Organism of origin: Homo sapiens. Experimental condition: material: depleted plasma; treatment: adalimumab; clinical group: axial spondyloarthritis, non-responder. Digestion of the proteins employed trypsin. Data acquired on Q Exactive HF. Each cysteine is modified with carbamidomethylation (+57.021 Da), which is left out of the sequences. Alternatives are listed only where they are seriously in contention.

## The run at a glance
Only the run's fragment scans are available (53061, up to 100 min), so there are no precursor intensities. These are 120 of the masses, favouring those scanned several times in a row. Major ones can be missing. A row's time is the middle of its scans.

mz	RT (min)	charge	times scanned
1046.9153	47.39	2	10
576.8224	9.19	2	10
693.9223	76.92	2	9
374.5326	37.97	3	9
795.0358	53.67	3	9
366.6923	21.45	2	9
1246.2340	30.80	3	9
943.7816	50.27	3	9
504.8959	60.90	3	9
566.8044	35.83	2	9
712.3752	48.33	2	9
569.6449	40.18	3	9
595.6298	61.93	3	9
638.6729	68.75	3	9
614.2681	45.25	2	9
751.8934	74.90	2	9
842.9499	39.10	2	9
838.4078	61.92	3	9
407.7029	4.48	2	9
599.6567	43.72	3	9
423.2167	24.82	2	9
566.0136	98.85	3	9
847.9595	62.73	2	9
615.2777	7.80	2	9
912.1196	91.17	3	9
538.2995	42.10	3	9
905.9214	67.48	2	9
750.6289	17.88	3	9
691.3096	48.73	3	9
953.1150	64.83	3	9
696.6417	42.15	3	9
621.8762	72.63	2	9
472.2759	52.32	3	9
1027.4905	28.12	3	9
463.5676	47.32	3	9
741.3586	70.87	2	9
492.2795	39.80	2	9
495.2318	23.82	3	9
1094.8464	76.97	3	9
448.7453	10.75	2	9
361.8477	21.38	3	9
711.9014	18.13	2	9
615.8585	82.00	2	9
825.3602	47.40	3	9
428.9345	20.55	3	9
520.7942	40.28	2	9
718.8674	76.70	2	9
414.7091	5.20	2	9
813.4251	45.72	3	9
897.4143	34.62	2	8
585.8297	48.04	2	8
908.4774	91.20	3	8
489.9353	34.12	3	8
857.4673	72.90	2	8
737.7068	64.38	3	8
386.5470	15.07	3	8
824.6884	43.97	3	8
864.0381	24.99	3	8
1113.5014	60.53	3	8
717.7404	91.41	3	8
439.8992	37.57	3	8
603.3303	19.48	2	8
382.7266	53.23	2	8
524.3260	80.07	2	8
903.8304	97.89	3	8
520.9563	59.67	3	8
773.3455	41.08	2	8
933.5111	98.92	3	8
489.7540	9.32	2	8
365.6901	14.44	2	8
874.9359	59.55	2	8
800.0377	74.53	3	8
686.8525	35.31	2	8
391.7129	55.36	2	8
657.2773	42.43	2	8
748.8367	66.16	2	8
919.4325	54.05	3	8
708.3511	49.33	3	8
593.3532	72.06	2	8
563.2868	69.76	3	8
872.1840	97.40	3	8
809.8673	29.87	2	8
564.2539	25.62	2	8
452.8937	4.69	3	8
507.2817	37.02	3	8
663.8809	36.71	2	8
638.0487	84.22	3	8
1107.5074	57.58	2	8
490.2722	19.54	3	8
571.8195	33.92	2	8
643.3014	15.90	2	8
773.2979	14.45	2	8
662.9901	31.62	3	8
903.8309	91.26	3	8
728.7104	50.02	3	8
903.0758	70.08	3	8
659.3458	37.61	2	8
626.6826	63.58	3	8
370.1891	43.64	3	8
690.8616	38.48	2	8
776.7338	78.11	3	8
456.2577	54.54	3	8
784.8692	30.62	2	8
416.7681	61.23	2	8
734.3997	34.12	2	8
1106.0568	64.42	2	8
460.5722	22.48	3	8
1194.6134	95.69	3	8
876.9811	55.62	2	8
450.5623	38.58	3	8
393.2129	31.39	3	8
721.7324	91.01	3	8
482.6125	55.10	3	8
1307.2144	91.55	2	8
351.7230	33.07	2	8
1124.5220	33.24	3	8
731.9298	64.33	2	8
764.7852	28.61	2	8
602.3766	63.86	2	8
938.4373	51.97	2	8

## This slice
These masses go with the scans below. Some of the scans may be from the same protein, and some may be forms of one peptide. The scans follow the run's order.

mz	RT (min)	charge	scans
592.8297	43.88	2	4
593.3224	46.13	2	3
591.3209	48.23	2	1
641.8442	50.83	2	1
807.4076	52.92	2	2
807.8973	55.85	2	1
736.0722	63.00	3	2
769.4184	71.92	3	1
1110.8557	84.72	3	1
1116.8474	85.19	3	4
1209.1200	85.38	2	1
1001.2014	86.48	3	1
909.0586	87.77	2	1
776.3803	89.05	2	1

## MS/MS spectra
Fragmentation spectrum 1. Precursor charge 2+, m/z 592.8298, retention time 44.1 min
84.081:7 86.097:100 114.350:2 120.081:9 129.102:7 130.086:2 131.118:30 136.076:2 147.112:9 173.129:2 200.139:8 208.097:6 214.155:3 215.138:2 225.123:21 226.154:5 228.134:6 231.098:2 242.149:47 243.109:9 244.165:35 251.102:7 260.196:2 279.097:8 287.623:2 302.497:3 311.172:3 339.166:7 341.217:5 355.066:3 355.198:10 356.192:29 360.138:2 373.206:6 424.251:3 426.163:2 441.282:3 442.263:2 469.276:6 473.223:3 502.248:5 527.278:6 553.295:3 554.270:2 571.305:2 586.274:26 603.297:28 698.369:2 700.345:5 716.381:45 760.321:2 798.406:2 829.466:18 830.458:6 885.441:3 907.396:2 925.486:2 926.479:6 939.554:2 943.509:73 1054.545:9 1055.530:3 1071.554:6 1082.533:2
Call: IQNILTEEPK - 99%
Fragment assignments: 86.10 [L/I immonium]; 943.51 [y8]; 242.15 [b2]; 716.38 [y6]; 244.17 [y2]; 356.19 [b3]; 603.30 [y5]; 586.27 [y5-NH3]; 225.12 [b2-NH3]; 829.47 [y7]; 355.20 [y3-H2O]; 243.11 [int QN]; 147.11 [y1]; 1054.55 [y9-NH3]; 200.14 [int NI-CO]; 339.17 [b3-NH3]; 129.10 [y1-H2O]; 84.08 [K-NH3 immonium]; 469.28 [b4]; 228.13 [int NI]; 373.21 [y3]; 926.48 [y8-NH3]; 527.28 [y9-H2O^2+]; 226.15 [y2-H2O]; 341.22 [int NIL]; 502.25 [y4]; 441.28 [a4]; 473.22 [int LTEE]; 214.16 [a2]; 698.37 [y6-H2O]; 130.09 [y1-NH3]; 215.14 [int LT]; 231.10 [int TE]; 442.26 [int NILT]; 360.14 [int TEE]

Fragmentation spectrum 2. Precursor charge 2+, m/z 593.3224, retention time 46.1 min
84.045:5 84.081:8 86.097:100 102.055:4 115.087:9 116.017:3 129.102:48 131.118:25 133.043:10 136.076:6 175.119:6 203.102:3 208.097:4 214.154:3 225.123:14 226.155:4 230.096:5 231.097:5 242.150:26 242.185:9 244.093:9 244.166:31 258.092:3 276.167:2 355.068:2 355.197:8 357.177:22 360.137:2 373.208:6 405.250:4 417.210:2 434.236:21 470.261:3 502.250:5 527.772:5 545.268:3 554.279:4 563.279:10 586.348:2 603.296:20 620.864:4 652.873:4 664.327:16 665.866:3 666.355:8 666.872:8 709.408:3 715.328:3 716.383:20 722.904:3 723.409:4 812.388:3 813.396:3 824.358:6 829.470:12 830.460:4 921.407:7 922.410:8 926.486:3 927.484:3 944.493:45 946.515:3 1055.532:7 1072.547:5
Relative to scan 1, the neutral mass is about 0.99 Da heavier. Recurring here: scan 1's b2, y2, y3, y4, y5, y6 and y7. Moved by the same mass: that scan's b3 to 357.18, b4 to 470.26, y8 to 944.49.
Call: IQN(deam)ILTEEPK - 99%
Fragment assignments: 86.10 [L/I immonium]; 129.10 [y1-H2O]; 944.49 [y8]; 244.17 [y2]; 242.15 [b2]; 357.18 [b3]; 716.38 [y6]; 603.30 [y5]; 225.12 [b2-NH3]; 829.47 [y7]; 244.09 [int QN(deam)]; 84.08 [K-NH3 immonium]; 355.20 [y3-H2O]; 1055.53 [y9-NH3]; 373.21 [y3]; 231.10 [int TE]; 502.25 [y4]; 1072.55 [y9]; 84.05 [E-H2O immonium]; 527.77 [y9-H2O^2+]; 102.06 [E immonium]; 226.16 [y2-H2O]; 470.26 [b4]; 927.48 [y8-H2O M+1]; 926.49 [y8-H2O]; 214.15 [a2]; 203.10 [int TE-CO]; 360.14 [int TEE]

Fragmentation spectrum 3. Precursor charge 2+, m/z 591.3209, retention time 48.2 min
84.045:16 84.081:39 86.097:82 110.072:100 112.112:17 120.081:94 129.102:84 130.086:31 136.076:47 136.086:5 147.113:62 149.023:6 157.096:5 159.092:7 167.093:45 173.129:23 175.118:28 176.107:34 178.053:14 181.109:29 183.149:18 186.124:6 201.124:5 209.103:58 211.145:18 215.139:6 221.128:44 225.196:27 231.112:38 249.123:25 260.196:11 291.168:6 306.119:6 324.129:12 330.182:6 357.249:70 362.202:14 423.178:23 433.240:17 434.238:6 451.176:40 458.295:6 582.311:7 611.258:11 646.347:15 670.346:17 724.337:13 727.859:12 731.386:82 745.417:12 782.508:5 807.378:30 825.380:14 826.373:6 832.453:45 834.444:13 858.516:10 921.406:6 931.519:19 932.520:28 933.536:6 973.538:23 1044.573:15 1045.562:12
Call: HAN(deam)WTLTPLK - 99%
Fragment assignments: 110.07 [H immonium]; 129.10 [y1-H2O]; 86.10 [L/I immonium]; 357.25 [y3]; 147.11 [y1]; 209.10 [b2]; 84.08 [K-NH3 immonium]; 130.09 [y1-NH3]; 807.38 [b7-H2O]; 181.11 [a2]; 973.54 [y8]; 1044.57 [y9]; 825.38 [b7]; 724.34 [b6]; 324.13 [b3]; 611.26 [b5]; 260.20 [y2]; 858.52 [y7]; 159.09 [W immonium]; 582.31 [precursor-H2O^2+]; 458.30 [y4]; 306.12 [b3-H2O]

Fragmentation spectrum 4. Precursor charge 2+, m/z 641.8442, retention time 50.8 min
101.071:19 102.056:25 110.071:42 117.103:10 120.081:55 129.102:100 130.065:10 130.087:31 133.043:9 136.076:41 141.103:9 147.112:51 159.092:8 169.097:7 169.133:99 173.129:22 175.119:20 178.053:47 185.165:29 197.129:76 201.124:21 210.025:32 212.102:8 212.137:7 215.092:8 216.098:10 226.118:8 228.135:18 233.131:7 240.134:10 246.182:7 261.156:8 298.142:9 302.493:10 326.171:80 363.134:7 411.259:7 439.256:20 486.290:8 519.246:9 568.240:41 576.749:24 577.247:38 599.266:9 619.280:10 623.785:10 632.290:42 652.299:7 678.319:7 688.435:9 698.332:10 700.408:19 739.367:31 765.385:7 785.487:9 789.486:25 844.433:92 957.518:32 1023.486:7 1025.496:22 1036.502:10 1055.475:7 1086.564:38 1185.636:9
Call: PVELPNCNLVK - 99%
Fragment assignments: 129.10 [y1-H2O]; 169.13 [a2]; 844.43 [y7]; 326.17 [b3]; 197.13 [b2]; 147.11 [y1]; 1086.56 [y9]; 957.52 [y8]; 130.09 [y1-NH3]; 102.06 [E immonium]; 439.26 [b4]; 698.33 [int PNCNLV]; 1185.64 [y10]; 599.27 [int PNCNL]; 133.04 [C(cam) immonium]; 411.26 [a4]; 246.18 [y2]

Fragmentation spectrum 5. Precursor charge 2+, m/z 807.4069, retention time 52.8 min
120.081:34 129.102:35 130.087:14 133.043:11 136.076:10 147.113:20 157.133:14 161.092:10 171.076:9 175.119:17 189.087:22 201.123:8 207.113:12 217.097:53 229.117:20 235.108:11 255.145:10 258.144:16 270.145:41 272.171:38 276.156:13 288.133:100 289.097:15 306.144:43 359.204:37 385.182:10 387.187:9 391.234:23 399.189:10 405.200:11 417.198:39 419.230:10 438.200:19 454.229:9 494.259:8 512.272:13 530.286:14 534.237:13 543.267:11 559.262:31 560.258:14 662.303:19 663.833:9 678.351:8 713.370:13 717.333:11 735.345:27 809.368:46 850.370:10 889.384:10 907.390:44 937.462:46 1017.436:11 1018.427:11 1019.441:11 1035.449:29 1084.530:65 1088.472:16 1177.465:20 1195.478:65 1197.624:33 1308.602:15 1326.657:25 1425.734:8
Call: STVELFKFQEEEK - 99%
Fragment assignments: 1084.53 [y8]; 809.37 [y6]; 937.46 [y7]; 270.15 [b3-H2O]; 417.20 [b4]; 129.10 [y1-H2O]; 120.08 [F immonium]; 1197.62 [y9]; 1326.66 [y10]; 189.09 [b2]; 147.11 [y1]; 662.30 [y5]; 258.14 [y2-H2O]; 530.29 [b5]; 130.09 [y1-NH3]; 512.27 [b5-H2O]; 534.24 [y4]; 276.16 [y2]; 713.37 [y11^2+]; 405.20 [y3]; 399.19 [b4-H2O]; 161.09 [a2]; 387.19 [y3-H2O]; 663.83 [y10^2+]; 171.08 [b2-H2O]; 1425.73 [y11]

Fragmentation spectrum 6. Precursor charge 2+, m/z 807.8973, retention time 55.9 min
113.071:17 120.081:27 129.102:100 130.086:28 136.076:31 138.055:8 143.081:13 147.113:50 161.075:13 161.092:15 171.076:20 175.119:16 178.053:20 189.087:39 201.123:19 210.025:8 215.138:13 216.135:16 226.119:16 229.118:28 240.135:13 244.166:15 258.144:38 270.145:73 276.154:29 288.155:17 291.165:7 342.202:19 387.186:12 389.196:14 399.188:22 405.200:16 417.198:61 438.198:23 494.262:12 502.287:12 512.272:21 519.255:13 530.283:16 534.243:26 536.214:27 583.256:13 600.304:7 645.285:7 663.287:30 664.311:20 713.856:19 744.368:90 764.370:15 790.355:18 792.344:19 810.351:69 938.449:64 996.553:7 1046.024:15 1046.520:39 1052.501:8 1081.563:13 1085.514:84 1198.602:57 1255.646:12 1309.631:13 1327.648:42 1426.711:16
Compared with scan 5, this peptide measures about 0.98 Da heavier. The peaks in common include that scan's b2, b4, b5, y1, y2, y3 and y4. Shifted by that mass: that scan's y5 to 663.29, y6 to 810.35, y7 to 938.45, y8 to 1085.51, y9 to 1198.60.
Call: STVELFKFQ(deam)EEEK - 99%
Fragment assignments: 129.10 [y1-H2O]; 1085.51 [y8]; 270.15 [b3-H2O]; 810.35 [y6]; 938.45 [y7]; 417.20 [b4]; 1198.60 [y9]; 147.11 [y1]; 1327.65 [y10]; 189.09 [b2]; 258.14 [y2-H2O]; 663.29 [y5]; 276.15 [y2]; 229.12 [int VE]; 130.09 [y1-NH3]; 120.08 [F immonium]; 534.24 [y4]; 399.19 [b4-H2O]; 512.27 [b5-H2O]; 171.08 [b2-H2O]; 342.20 [int VEL]; 792.34 [y6-H2O]; 201.12 [int TV]; 713.86 [y11^2+]; 288.16 [b3]; 1426.71 [y11]; 530.28 [b5]; 405.20 [y3]; 764.37 [y12^2+]; 161.09 [a2]; 1081.56 [b9]; 1309.63 [y10-H2O]; 502.29 [a5]; 387.19 [y3-H2O]

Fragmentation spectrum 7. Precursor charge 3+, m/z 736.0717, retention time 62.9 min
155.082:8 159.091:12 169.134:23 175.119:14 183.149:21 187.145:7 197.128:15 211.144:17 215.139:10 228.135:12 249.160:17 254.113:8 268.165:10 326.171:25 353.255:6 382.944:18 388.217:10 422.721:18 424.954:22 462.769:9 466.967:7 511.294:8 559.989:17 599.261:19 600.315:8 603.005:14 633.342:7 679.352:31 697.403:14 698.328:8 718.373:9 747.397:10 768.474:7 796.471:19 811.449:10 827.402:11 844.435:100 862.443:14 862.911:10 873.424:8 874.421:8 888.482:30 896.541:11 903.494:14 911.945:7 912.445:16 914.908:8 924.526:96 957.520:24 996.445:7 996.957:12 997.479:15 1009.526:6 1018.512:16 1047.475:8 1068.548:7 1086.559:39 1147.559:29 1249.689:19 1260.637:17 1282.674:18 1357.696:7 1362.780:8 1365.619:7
Compared with scan 4, the neutral mass is about 923.52 Da heavier. Shared peaks include that scan's y7, y8 and y9. Shifted by that mass: scan 4's b3 to 1249.69 (b11 here), b4 to 1362.78 (b12 here).
Call: LNALREVQPVELPNCNLVK - 99%
Fragment assignments: 844.44 [y7]; 924.53 [b8]; 1086.56 [y9]; 326.17 [int PVE]; 957.52 [y8]; 1249.69 [b11]; 599.26 [int PNCNL]; 796.47 [b7]; 422.72 [y7^2+]; 1282.67 [y11]; 697.40 [b6]; 228.14 [b2]; 827.40 [y7-NH3]; 462.77 [b8^2+]; 511.29 [b9^2+]; 698.33 [int PNCNLV]; 1362.78 [b12]; 1068.55 [y9-H2O]; 633.34 [y5]; 768.47 [a7]

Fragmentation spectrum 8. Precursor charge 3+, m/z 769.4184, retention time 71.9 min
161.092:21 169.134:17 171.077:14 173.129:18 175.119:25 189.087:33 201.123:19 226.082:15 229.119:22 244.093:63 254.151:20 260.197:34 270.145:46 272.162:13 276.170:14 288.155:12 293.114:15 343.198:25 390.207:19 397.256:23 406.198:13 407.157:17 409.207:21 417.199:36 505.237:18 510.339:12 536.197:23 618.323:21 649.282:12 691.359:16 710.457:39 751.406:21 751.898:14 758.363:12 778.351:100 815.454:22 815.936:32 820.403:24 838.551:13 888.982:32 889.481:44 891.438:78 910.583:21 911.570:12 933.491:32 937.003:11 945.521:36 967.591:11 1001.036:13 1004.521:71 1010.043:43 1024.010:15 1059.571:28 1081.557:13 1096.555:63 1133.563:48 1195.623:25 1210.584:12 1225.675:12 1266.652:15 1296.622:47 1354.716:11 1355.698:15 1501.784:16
Compared with scan 6, the neutral mass is about 691.45 Da heavier. Recurring here: scan 6's b2, b3, b4 and b9. Shifted by that mass: that scan's y1 to 838.55 (y7 here), y2 to 967.59 (y8 here), y4 to 1225.68 (y10 here), y5 to 1354.72 (y11 here), y6 to 1501.78 (y12 here).
Call: STVELFKFQ(deam)EEEKSLLHLK - 99%
Fragment assignments: 270.15 [b3-H2O]; 889.48 [y14^2+ M+1]; 1010.04 [y16^2+]; 710.46 [y6]; 417.20 [b4]; 945.52 [y15^2+]; 260.20 [y2]; 189.09 [b2]; 888.98 [y14^2+]; 1059.57 [y17^2+]; 397.26 [y3]; 815.45 [y13^2+]; 161.09 [a2]; 751.41 [y12^2+]; 1501.78 [y12]; 1024.01 [b17^2+]; 171.08 [b2-H2O]; 1081.56 [b9]; 1001.04 [y16-H2O^2+]; 838.55 [y7]; 1225.68 [y10]; 510.34 [y4]; 288.16 [b3]; 1210.58 [b10]; 937.00 [y15-NH3^2+]; 967.59 [y8]; 1354.72 [y11]

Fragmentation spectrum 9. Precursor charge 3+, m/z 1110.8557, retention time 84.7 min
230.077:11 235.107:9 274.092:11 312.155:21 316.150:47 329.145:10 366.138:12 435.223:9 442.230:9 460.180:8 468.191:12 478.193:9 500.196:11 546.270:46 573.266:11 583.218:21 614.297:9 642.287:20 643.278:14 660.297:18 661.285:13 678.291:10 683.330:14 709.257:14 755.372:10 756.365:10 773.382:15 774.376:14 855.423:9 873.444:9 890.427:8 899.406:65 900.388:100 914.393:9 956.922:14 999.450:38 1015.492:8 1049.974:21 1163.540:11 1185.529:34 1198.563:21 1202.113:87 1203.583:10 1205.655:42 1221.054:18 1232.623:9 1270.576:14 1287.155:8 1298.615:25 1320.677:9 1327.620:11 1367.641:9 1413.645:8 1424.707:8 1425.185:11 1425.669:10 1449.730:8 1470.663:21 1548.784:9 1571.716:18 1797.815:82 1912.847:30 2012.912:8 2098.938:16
Call: SLDFNTLVDNISVDPETGDLWVGCHPNGMK - 99%
Fragment assignments: 900.39 [y8]; 1797.82 [y16]; 899.41 [y16^2+]; 316.15 [b3]; 546.27 [y5]; 999.45 [y9]; 1185.53 [y10]; 1912.85 [y17]; 1298.62 [y11]; 312.16 [int VDP]; 1049.97 [y19^2+]; 1470.66 [y13]; 660.30 [b6-H2O]; 1221.05 [y22^2+]; 1571.72 [y14]; 2098.94 [y19]; 773.38 [b7-H2O]; 774.38 [b7-NH3]; 1270.58 [y23^2+]; 683.33 [y6]; 956.92 [y17^2+]; 661.29 [b6-NH3]; 1163.54 [y21^2+]; 230.08 [int DN]; 500.20 [int PETGD]; 329.15 [int VDN]; 1425.67 [y26-H2O^2+]; 1232.62 [b11]; 442.23 [int LVDN]; 873.44 [b8-NH3]; 478.19 [int DFNT]; 1413.65 [y12]

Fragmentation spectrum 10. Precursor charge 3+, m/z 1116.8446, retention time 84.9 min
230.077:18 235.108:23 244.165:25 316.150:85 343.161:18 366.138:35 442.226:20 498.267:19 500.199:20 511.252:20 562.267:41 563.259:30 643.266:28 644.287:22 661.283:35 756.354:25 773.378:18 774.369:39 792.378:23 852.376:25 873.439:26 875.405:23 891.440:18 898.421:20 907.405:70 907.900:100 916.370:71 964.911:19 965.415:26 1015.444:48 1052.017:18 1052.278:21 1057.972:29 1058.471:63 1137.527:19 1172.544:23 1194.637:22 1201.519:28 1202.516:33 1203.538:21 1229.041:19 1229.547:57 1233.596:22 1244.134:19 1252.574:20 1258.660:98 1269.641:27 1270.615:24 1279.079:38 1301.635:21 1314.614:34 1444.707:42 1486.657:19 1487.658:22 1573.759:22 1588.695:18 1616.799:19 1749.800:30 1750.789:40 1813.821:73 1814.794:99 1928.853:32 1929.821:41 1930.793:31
Call: SLDFN(deam)TLVDNISVDPETGDLWVGCHPNGM(ox)K selected as M+1 - 60% / SLDFN(deam)TLVDN(deam)ISVDPETGDLWVGCHPNGM(ox)K - 25%
The extra dalton could be deamidation or an isotope peak.
Fragment assignments (top candidate): 907.90 [y16^2+ M+1]; 316.15 [b3]; 1813.82 [y16]; 916.37 [y8]; 907.41 [y16^2+]; 1058.47 [y19^2+ M+1]; 1229.55 [y22^2+ M+1]; 1015.44 [y9]; 562.27 [y5]; 1750.79 [y16-CH4SO M+1]; 774.37 [b7-H2O]; 661.28 [b6-H2O]; 1314.61 [y11]; 1202.52 [y10 M+1]; 1928.85 [y17]; 1749.80 [y16-CH4SO]; 1057.97 [y19^2+]; 1201.52 [y10]; 873.44 [b8-H2O]; 965.42 [y17^2+ M+1]; 852.38 [y8-CH4SO]; 875.41 [y16-CH4SO^2+]; 792.38 [b7]; 1487.66 [y13 M+1]; 1233.60 [b11]; 500.20 [int PETGD]; 442.23 [int LVDN]; 964.91 [y17^2+]; 498.27 [y5-CH4SO]; 1229.04 [y22^2+]; 1137.53 [y10-CH4SO]; 1486.66 [y13]; 891.44 [b8]; 343.16 [int DNI]

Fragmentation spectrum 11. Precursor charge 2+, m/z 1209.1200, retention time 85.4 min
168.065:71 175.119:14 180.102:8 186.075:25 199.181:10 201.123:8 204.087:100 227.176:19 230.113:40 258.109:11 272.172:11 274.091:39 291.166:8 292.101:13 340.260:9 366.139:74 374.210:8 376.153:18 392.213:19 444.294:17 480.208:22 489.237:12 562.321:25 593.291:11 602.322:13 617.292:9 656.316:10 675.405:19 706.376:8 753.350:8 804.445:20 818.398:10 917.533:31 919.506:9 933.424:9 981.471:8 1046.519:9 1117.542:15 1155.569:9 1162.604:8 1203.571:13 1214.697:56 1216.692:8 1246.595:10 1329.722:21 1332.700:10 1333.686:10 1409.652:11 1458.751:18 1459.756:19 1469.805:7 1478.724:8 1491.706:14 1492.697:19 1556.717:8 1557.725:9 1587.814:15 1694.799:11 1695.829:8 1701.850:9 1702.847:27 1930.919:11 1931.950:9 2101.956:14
Call: ILLM(ox)DLN(deam)EEDPTVLELGITGSK - 95%
Fragment assignments: 1214.70 [y12]; 917.53 [y9]; 1702.85 [y16]; 562.32 [y6]; 1329.72 [y13]; 804.45 [y8]; 392.21 [y4]; 675.41 [y7]; 227.18 [b2]; 376.15 [int LM(ox)D]; 1587.81 [y15]; 602.32 [b5]; 489.24 [int LLM(ox)D]; 199.18 [a2]; 340.26 [b3]; 374.21 [int LLM(ox)]; 291.17 [y3]

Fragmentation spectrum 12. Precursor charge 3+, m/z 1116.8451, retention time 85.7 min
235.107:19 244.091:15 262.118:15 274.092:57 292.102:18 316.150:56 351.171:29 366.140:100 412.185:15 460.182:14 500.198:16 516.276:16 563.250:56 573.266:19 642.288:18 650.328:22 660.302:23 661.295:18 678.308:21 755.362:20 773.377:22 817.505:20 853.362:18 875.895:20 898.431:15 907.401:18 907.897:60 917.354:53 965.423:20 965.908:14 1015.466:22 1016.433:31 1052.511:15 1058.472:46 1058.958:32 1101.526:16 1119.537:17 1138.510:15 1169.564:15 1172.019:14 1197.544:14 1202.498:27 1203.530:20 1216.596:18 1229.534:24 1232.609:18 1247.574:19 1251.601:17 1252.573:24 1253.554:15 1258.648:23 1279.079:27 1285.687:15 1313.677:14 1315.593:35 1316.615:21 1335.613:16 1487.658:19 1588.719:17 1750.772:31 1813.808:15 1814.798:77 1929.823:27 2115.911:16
Call: SLDFNTLVDNISVDPETGDLWVGCHPN(deam)GM(ox)K selected as M+1 - 90%
Fragment assignments: 1814.80 [y16]; 907.90 [y16^2+]; 316.15 [b3]; 563.25 [y5]; 917.35 [y8]; 1058.47 [y19^2+]; 1315.59 [y11]; 1016.43 [y9]; 351.17 [y3]; 1929.82 [y17]; 1279.08 [y23^2+]; 1202.50 [y10]; 1229.53 [y22^2+]; 660.30 [b6-H2O]; 773.38 [b7-H2O]; 678.31 [b6]; 875.90 [y16-CH4SO^2+]; 965.42 [y17^2+]; 1487.66 [y13]; 1232.61 [b11]; 661.30 [b6-NH3]; 853.36 [y8-CH4SO]; 1588.72 [y14]; 1119.54 [b10]; 1251.60 [y11-CH4SO]; 1335.61 [y24^2+]; 500.20 [y9-NH3^2+]; 1101.53 [b10-H2O]; 2115.91 [y19]; 262.12 [int FN]; 1138.51 [y10-CH4SO]; 1197.54 [y22-CH4SO^2+]; 1172.02 [y21^2+]

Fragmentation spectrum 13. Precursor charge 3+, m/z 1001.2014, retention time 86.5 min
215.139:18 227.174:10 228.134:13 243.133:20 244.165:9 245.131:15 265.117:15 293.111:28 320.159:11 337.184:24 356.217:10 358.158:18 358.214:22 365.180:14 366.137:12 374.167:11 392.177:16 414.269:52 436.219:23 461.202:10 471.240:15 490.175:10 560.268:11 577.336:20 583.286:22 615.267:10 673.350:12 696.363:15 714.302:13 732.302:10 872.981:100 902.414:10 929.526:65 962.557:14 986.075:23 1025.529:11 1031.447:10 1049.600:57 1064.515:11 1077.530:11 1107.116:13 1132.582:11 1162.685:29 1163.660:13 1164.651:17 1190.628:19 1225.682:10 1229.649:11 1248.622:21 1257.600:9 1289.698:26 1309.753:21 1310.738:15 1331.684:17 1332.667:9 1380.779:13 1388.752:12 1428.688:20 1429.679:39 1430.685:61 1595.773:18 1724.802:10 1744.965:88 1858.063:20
Call: GIETGSEDLEILPN(-nh3)GLAFISSGLKYPGIK - 35%
Fragment assignments: 872.98 [y17^2+]; 1744.97 [y17]; 929.53 [y18^2+]; 1049.60 [y10]; 414.27 [y4]; 1162.69 [y11]; 986.08 [y19^2+]; 436.22 [int PN(-nh3)GLA]; 583.29 [int PN(-nh3)GLAF]; 1309.75 [y12]; 243.13 [int IE]; 1858.06 [y18]; 577.34 [y5]; 215.14 [int IE-CO]; 1164.65 [y22^2+]; 962.56 [y9]; 365.18 [int LPN(-nh3)G]; 1380.78 [y13]; 1107.12 [y21^2+]; 902.41 [b9]; 1031.45 [b10]; 356.22 [int LEI]; 227.17 [int IL]; 1257.60 [b12]

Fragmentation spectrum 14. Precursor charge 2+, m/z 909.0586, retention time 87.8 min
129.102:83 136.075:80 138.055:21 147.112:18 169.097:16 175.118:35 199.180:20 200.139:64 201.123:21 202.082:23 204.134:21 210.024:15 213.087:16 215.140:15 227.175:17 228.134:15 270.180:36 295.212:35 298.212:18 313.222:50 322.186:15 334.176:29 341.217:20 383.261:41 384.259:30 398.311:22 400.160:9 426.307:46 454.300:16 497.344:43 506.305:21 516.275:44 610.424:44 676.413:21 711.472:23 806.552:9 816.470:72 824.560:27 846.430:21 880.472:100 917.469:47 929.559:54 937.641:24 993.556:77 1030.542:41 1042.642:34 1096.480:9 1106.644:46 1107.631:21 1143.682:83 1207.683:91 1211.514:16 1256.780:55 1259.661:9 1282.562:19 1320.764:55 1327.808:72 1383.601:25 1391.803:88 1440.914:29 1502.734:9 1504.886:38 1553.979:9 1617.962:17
Call: AKLIALTLLGM(ox)GLALFR - 99%
Fragment assignments: 880.47 [y8]; 1207.68 [y11]; 1391.80 [y13]; 1143.68 [y11-CH4SO]; 993.56 [y9]; 816.47 [y8-CH4SO]; 1327.81 [y13-CH4SO]; 200.14 [b2]; 1320.76 [y12]; 929.56 [y9-CH4SO]; 313.22 [b3]; 1106.64 [y10]; 426.31 [b4]; 610.42 [b6]; 497.34 [b5]; 1504.89 [y14]; 295.21 [b3-H2O]; 175.12 [y1]; 1042.64 [y10-CH4SO]; 824.56 [b8]; 937.64 [b9]; 711.47 [b7]; 398.31 [a4]; 506.31 [y4]; 676.41 [y6]; 199.18 [int LI-CO]; 298.21 [int LIA]; 1617.96 [y15]; 227.18 [int LI]; 322.19 [y2]; 215.14 [int LT]; 1553.98 [y15-CH4SO]; 806.55 [b8-H2O]

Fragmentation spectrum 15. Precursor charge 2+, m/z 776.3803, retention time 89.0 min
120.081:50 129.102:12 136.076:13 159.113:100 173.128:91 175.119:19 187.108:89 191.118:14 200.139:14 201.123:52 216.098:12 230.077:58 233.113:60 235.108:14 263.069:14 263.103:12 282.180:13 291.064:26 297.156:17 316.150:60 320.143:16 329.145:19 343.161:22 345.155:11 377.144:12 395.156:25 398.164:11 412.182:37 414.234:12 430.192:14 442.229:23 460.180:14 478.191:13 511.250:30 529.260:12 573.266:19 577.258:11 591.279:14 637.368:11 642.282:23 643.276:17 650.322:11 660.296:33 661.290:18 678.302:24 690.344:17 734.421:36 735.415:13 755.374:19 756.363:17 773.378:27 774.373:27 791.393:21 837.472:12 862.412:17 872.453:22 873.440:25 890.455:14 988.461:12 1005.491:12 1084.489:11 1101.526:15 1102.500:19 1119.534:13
Call: SLDFNTLVDNISVD - 99%
Fragment assignments: 159.11 [int SV-CO]; 173.13 [a2]; 187.11 [int SV]; 316.15 [b3]; 233.11 [y2]; 230.08 [int DN]; 201.12 [b2]; 120.08 [F immonium]; 660.30 [b6-H2O]; 774.37 [b7-NH3]; 773.38 [b7-H2O]; 873.44 [b8-NH3]; 678.30 [b6]; 442.23 [int LVDN]; 343.16 [int DNI]; 872.45 [b8-H2O]; 791.39 [b7]; 329.15 [int VDN]; 1102.50 [b10-NH3]; 661.29 [b6-NH3]; 320.14 [y3]; 1101.53 [b10-H2O]; 235.11 [int DF-CO]; 890.46 [b8]; 430.19 [int DNIS]; 1119.53 [b10]; 478.19 [int DFNT]; 216.10 [int NT]; 414.23 [int NISV]; 1005.49 [b9]; 377.14 [int DFN]; 988.46 [b9-NH3]; 529.26 [y5-H2O]; 263.10 [int DF]; 577.26 [b5]

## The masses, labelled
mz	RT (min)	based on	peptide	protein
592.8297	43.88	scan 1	IQNILTEEPK	PON1
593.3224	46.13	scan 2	IQN(deam)ILTEEPK	PON1
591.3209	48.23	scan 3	HAN(deam)WTLTPLK	PON1
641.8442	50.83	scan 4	PVELPNCNLVK	PON1
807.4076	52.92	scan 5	STVELFKFQEEEK	PON1
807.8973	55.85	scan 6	STVELFKFQ(deam)EEEK	PON1
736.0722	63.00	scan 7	LNALREVQPVELPNCNLVK	PON1
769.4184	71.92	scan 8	STVELFKFQ(deam)EEEKSLLHLK	PON1
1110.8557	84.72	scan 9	SLDFNTLVDNISVDPETGDLWVGCHPNGMK	PON1
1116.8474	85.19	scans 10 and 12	SLDFNTLVDNISVDPETGDLWVGCHPN(deam)GM(ox)K selected as M+1	PON1
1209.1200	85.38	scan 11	ILLM(ox)DLN(deam)EEDPTVLELGITGSK	PON1
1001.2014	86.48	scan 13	GIETGSEDLEILPN(-nh3)GLAFISSGLKYPGIK (only a guess)	PON1, if the peptide is right
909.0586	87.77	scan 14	AKLIALTLLGM(ox)GLALFR	PON1
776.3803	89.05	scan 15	SLDFNTLVDNISVD	PON1

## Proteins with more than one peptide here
- Scans 1, 2, 3, 4, 5, 6, 7, 8, 9, 10, 11, 12, 14 and 15: 10 peptides of Serum paraoxonase/arylesterase 1 (PON1, P27169). These scans cover residues 2-18, 28-46, 85-106, 139-157, 251-290 and 307-316 of its 355 residues. Scan 13 may belong here too.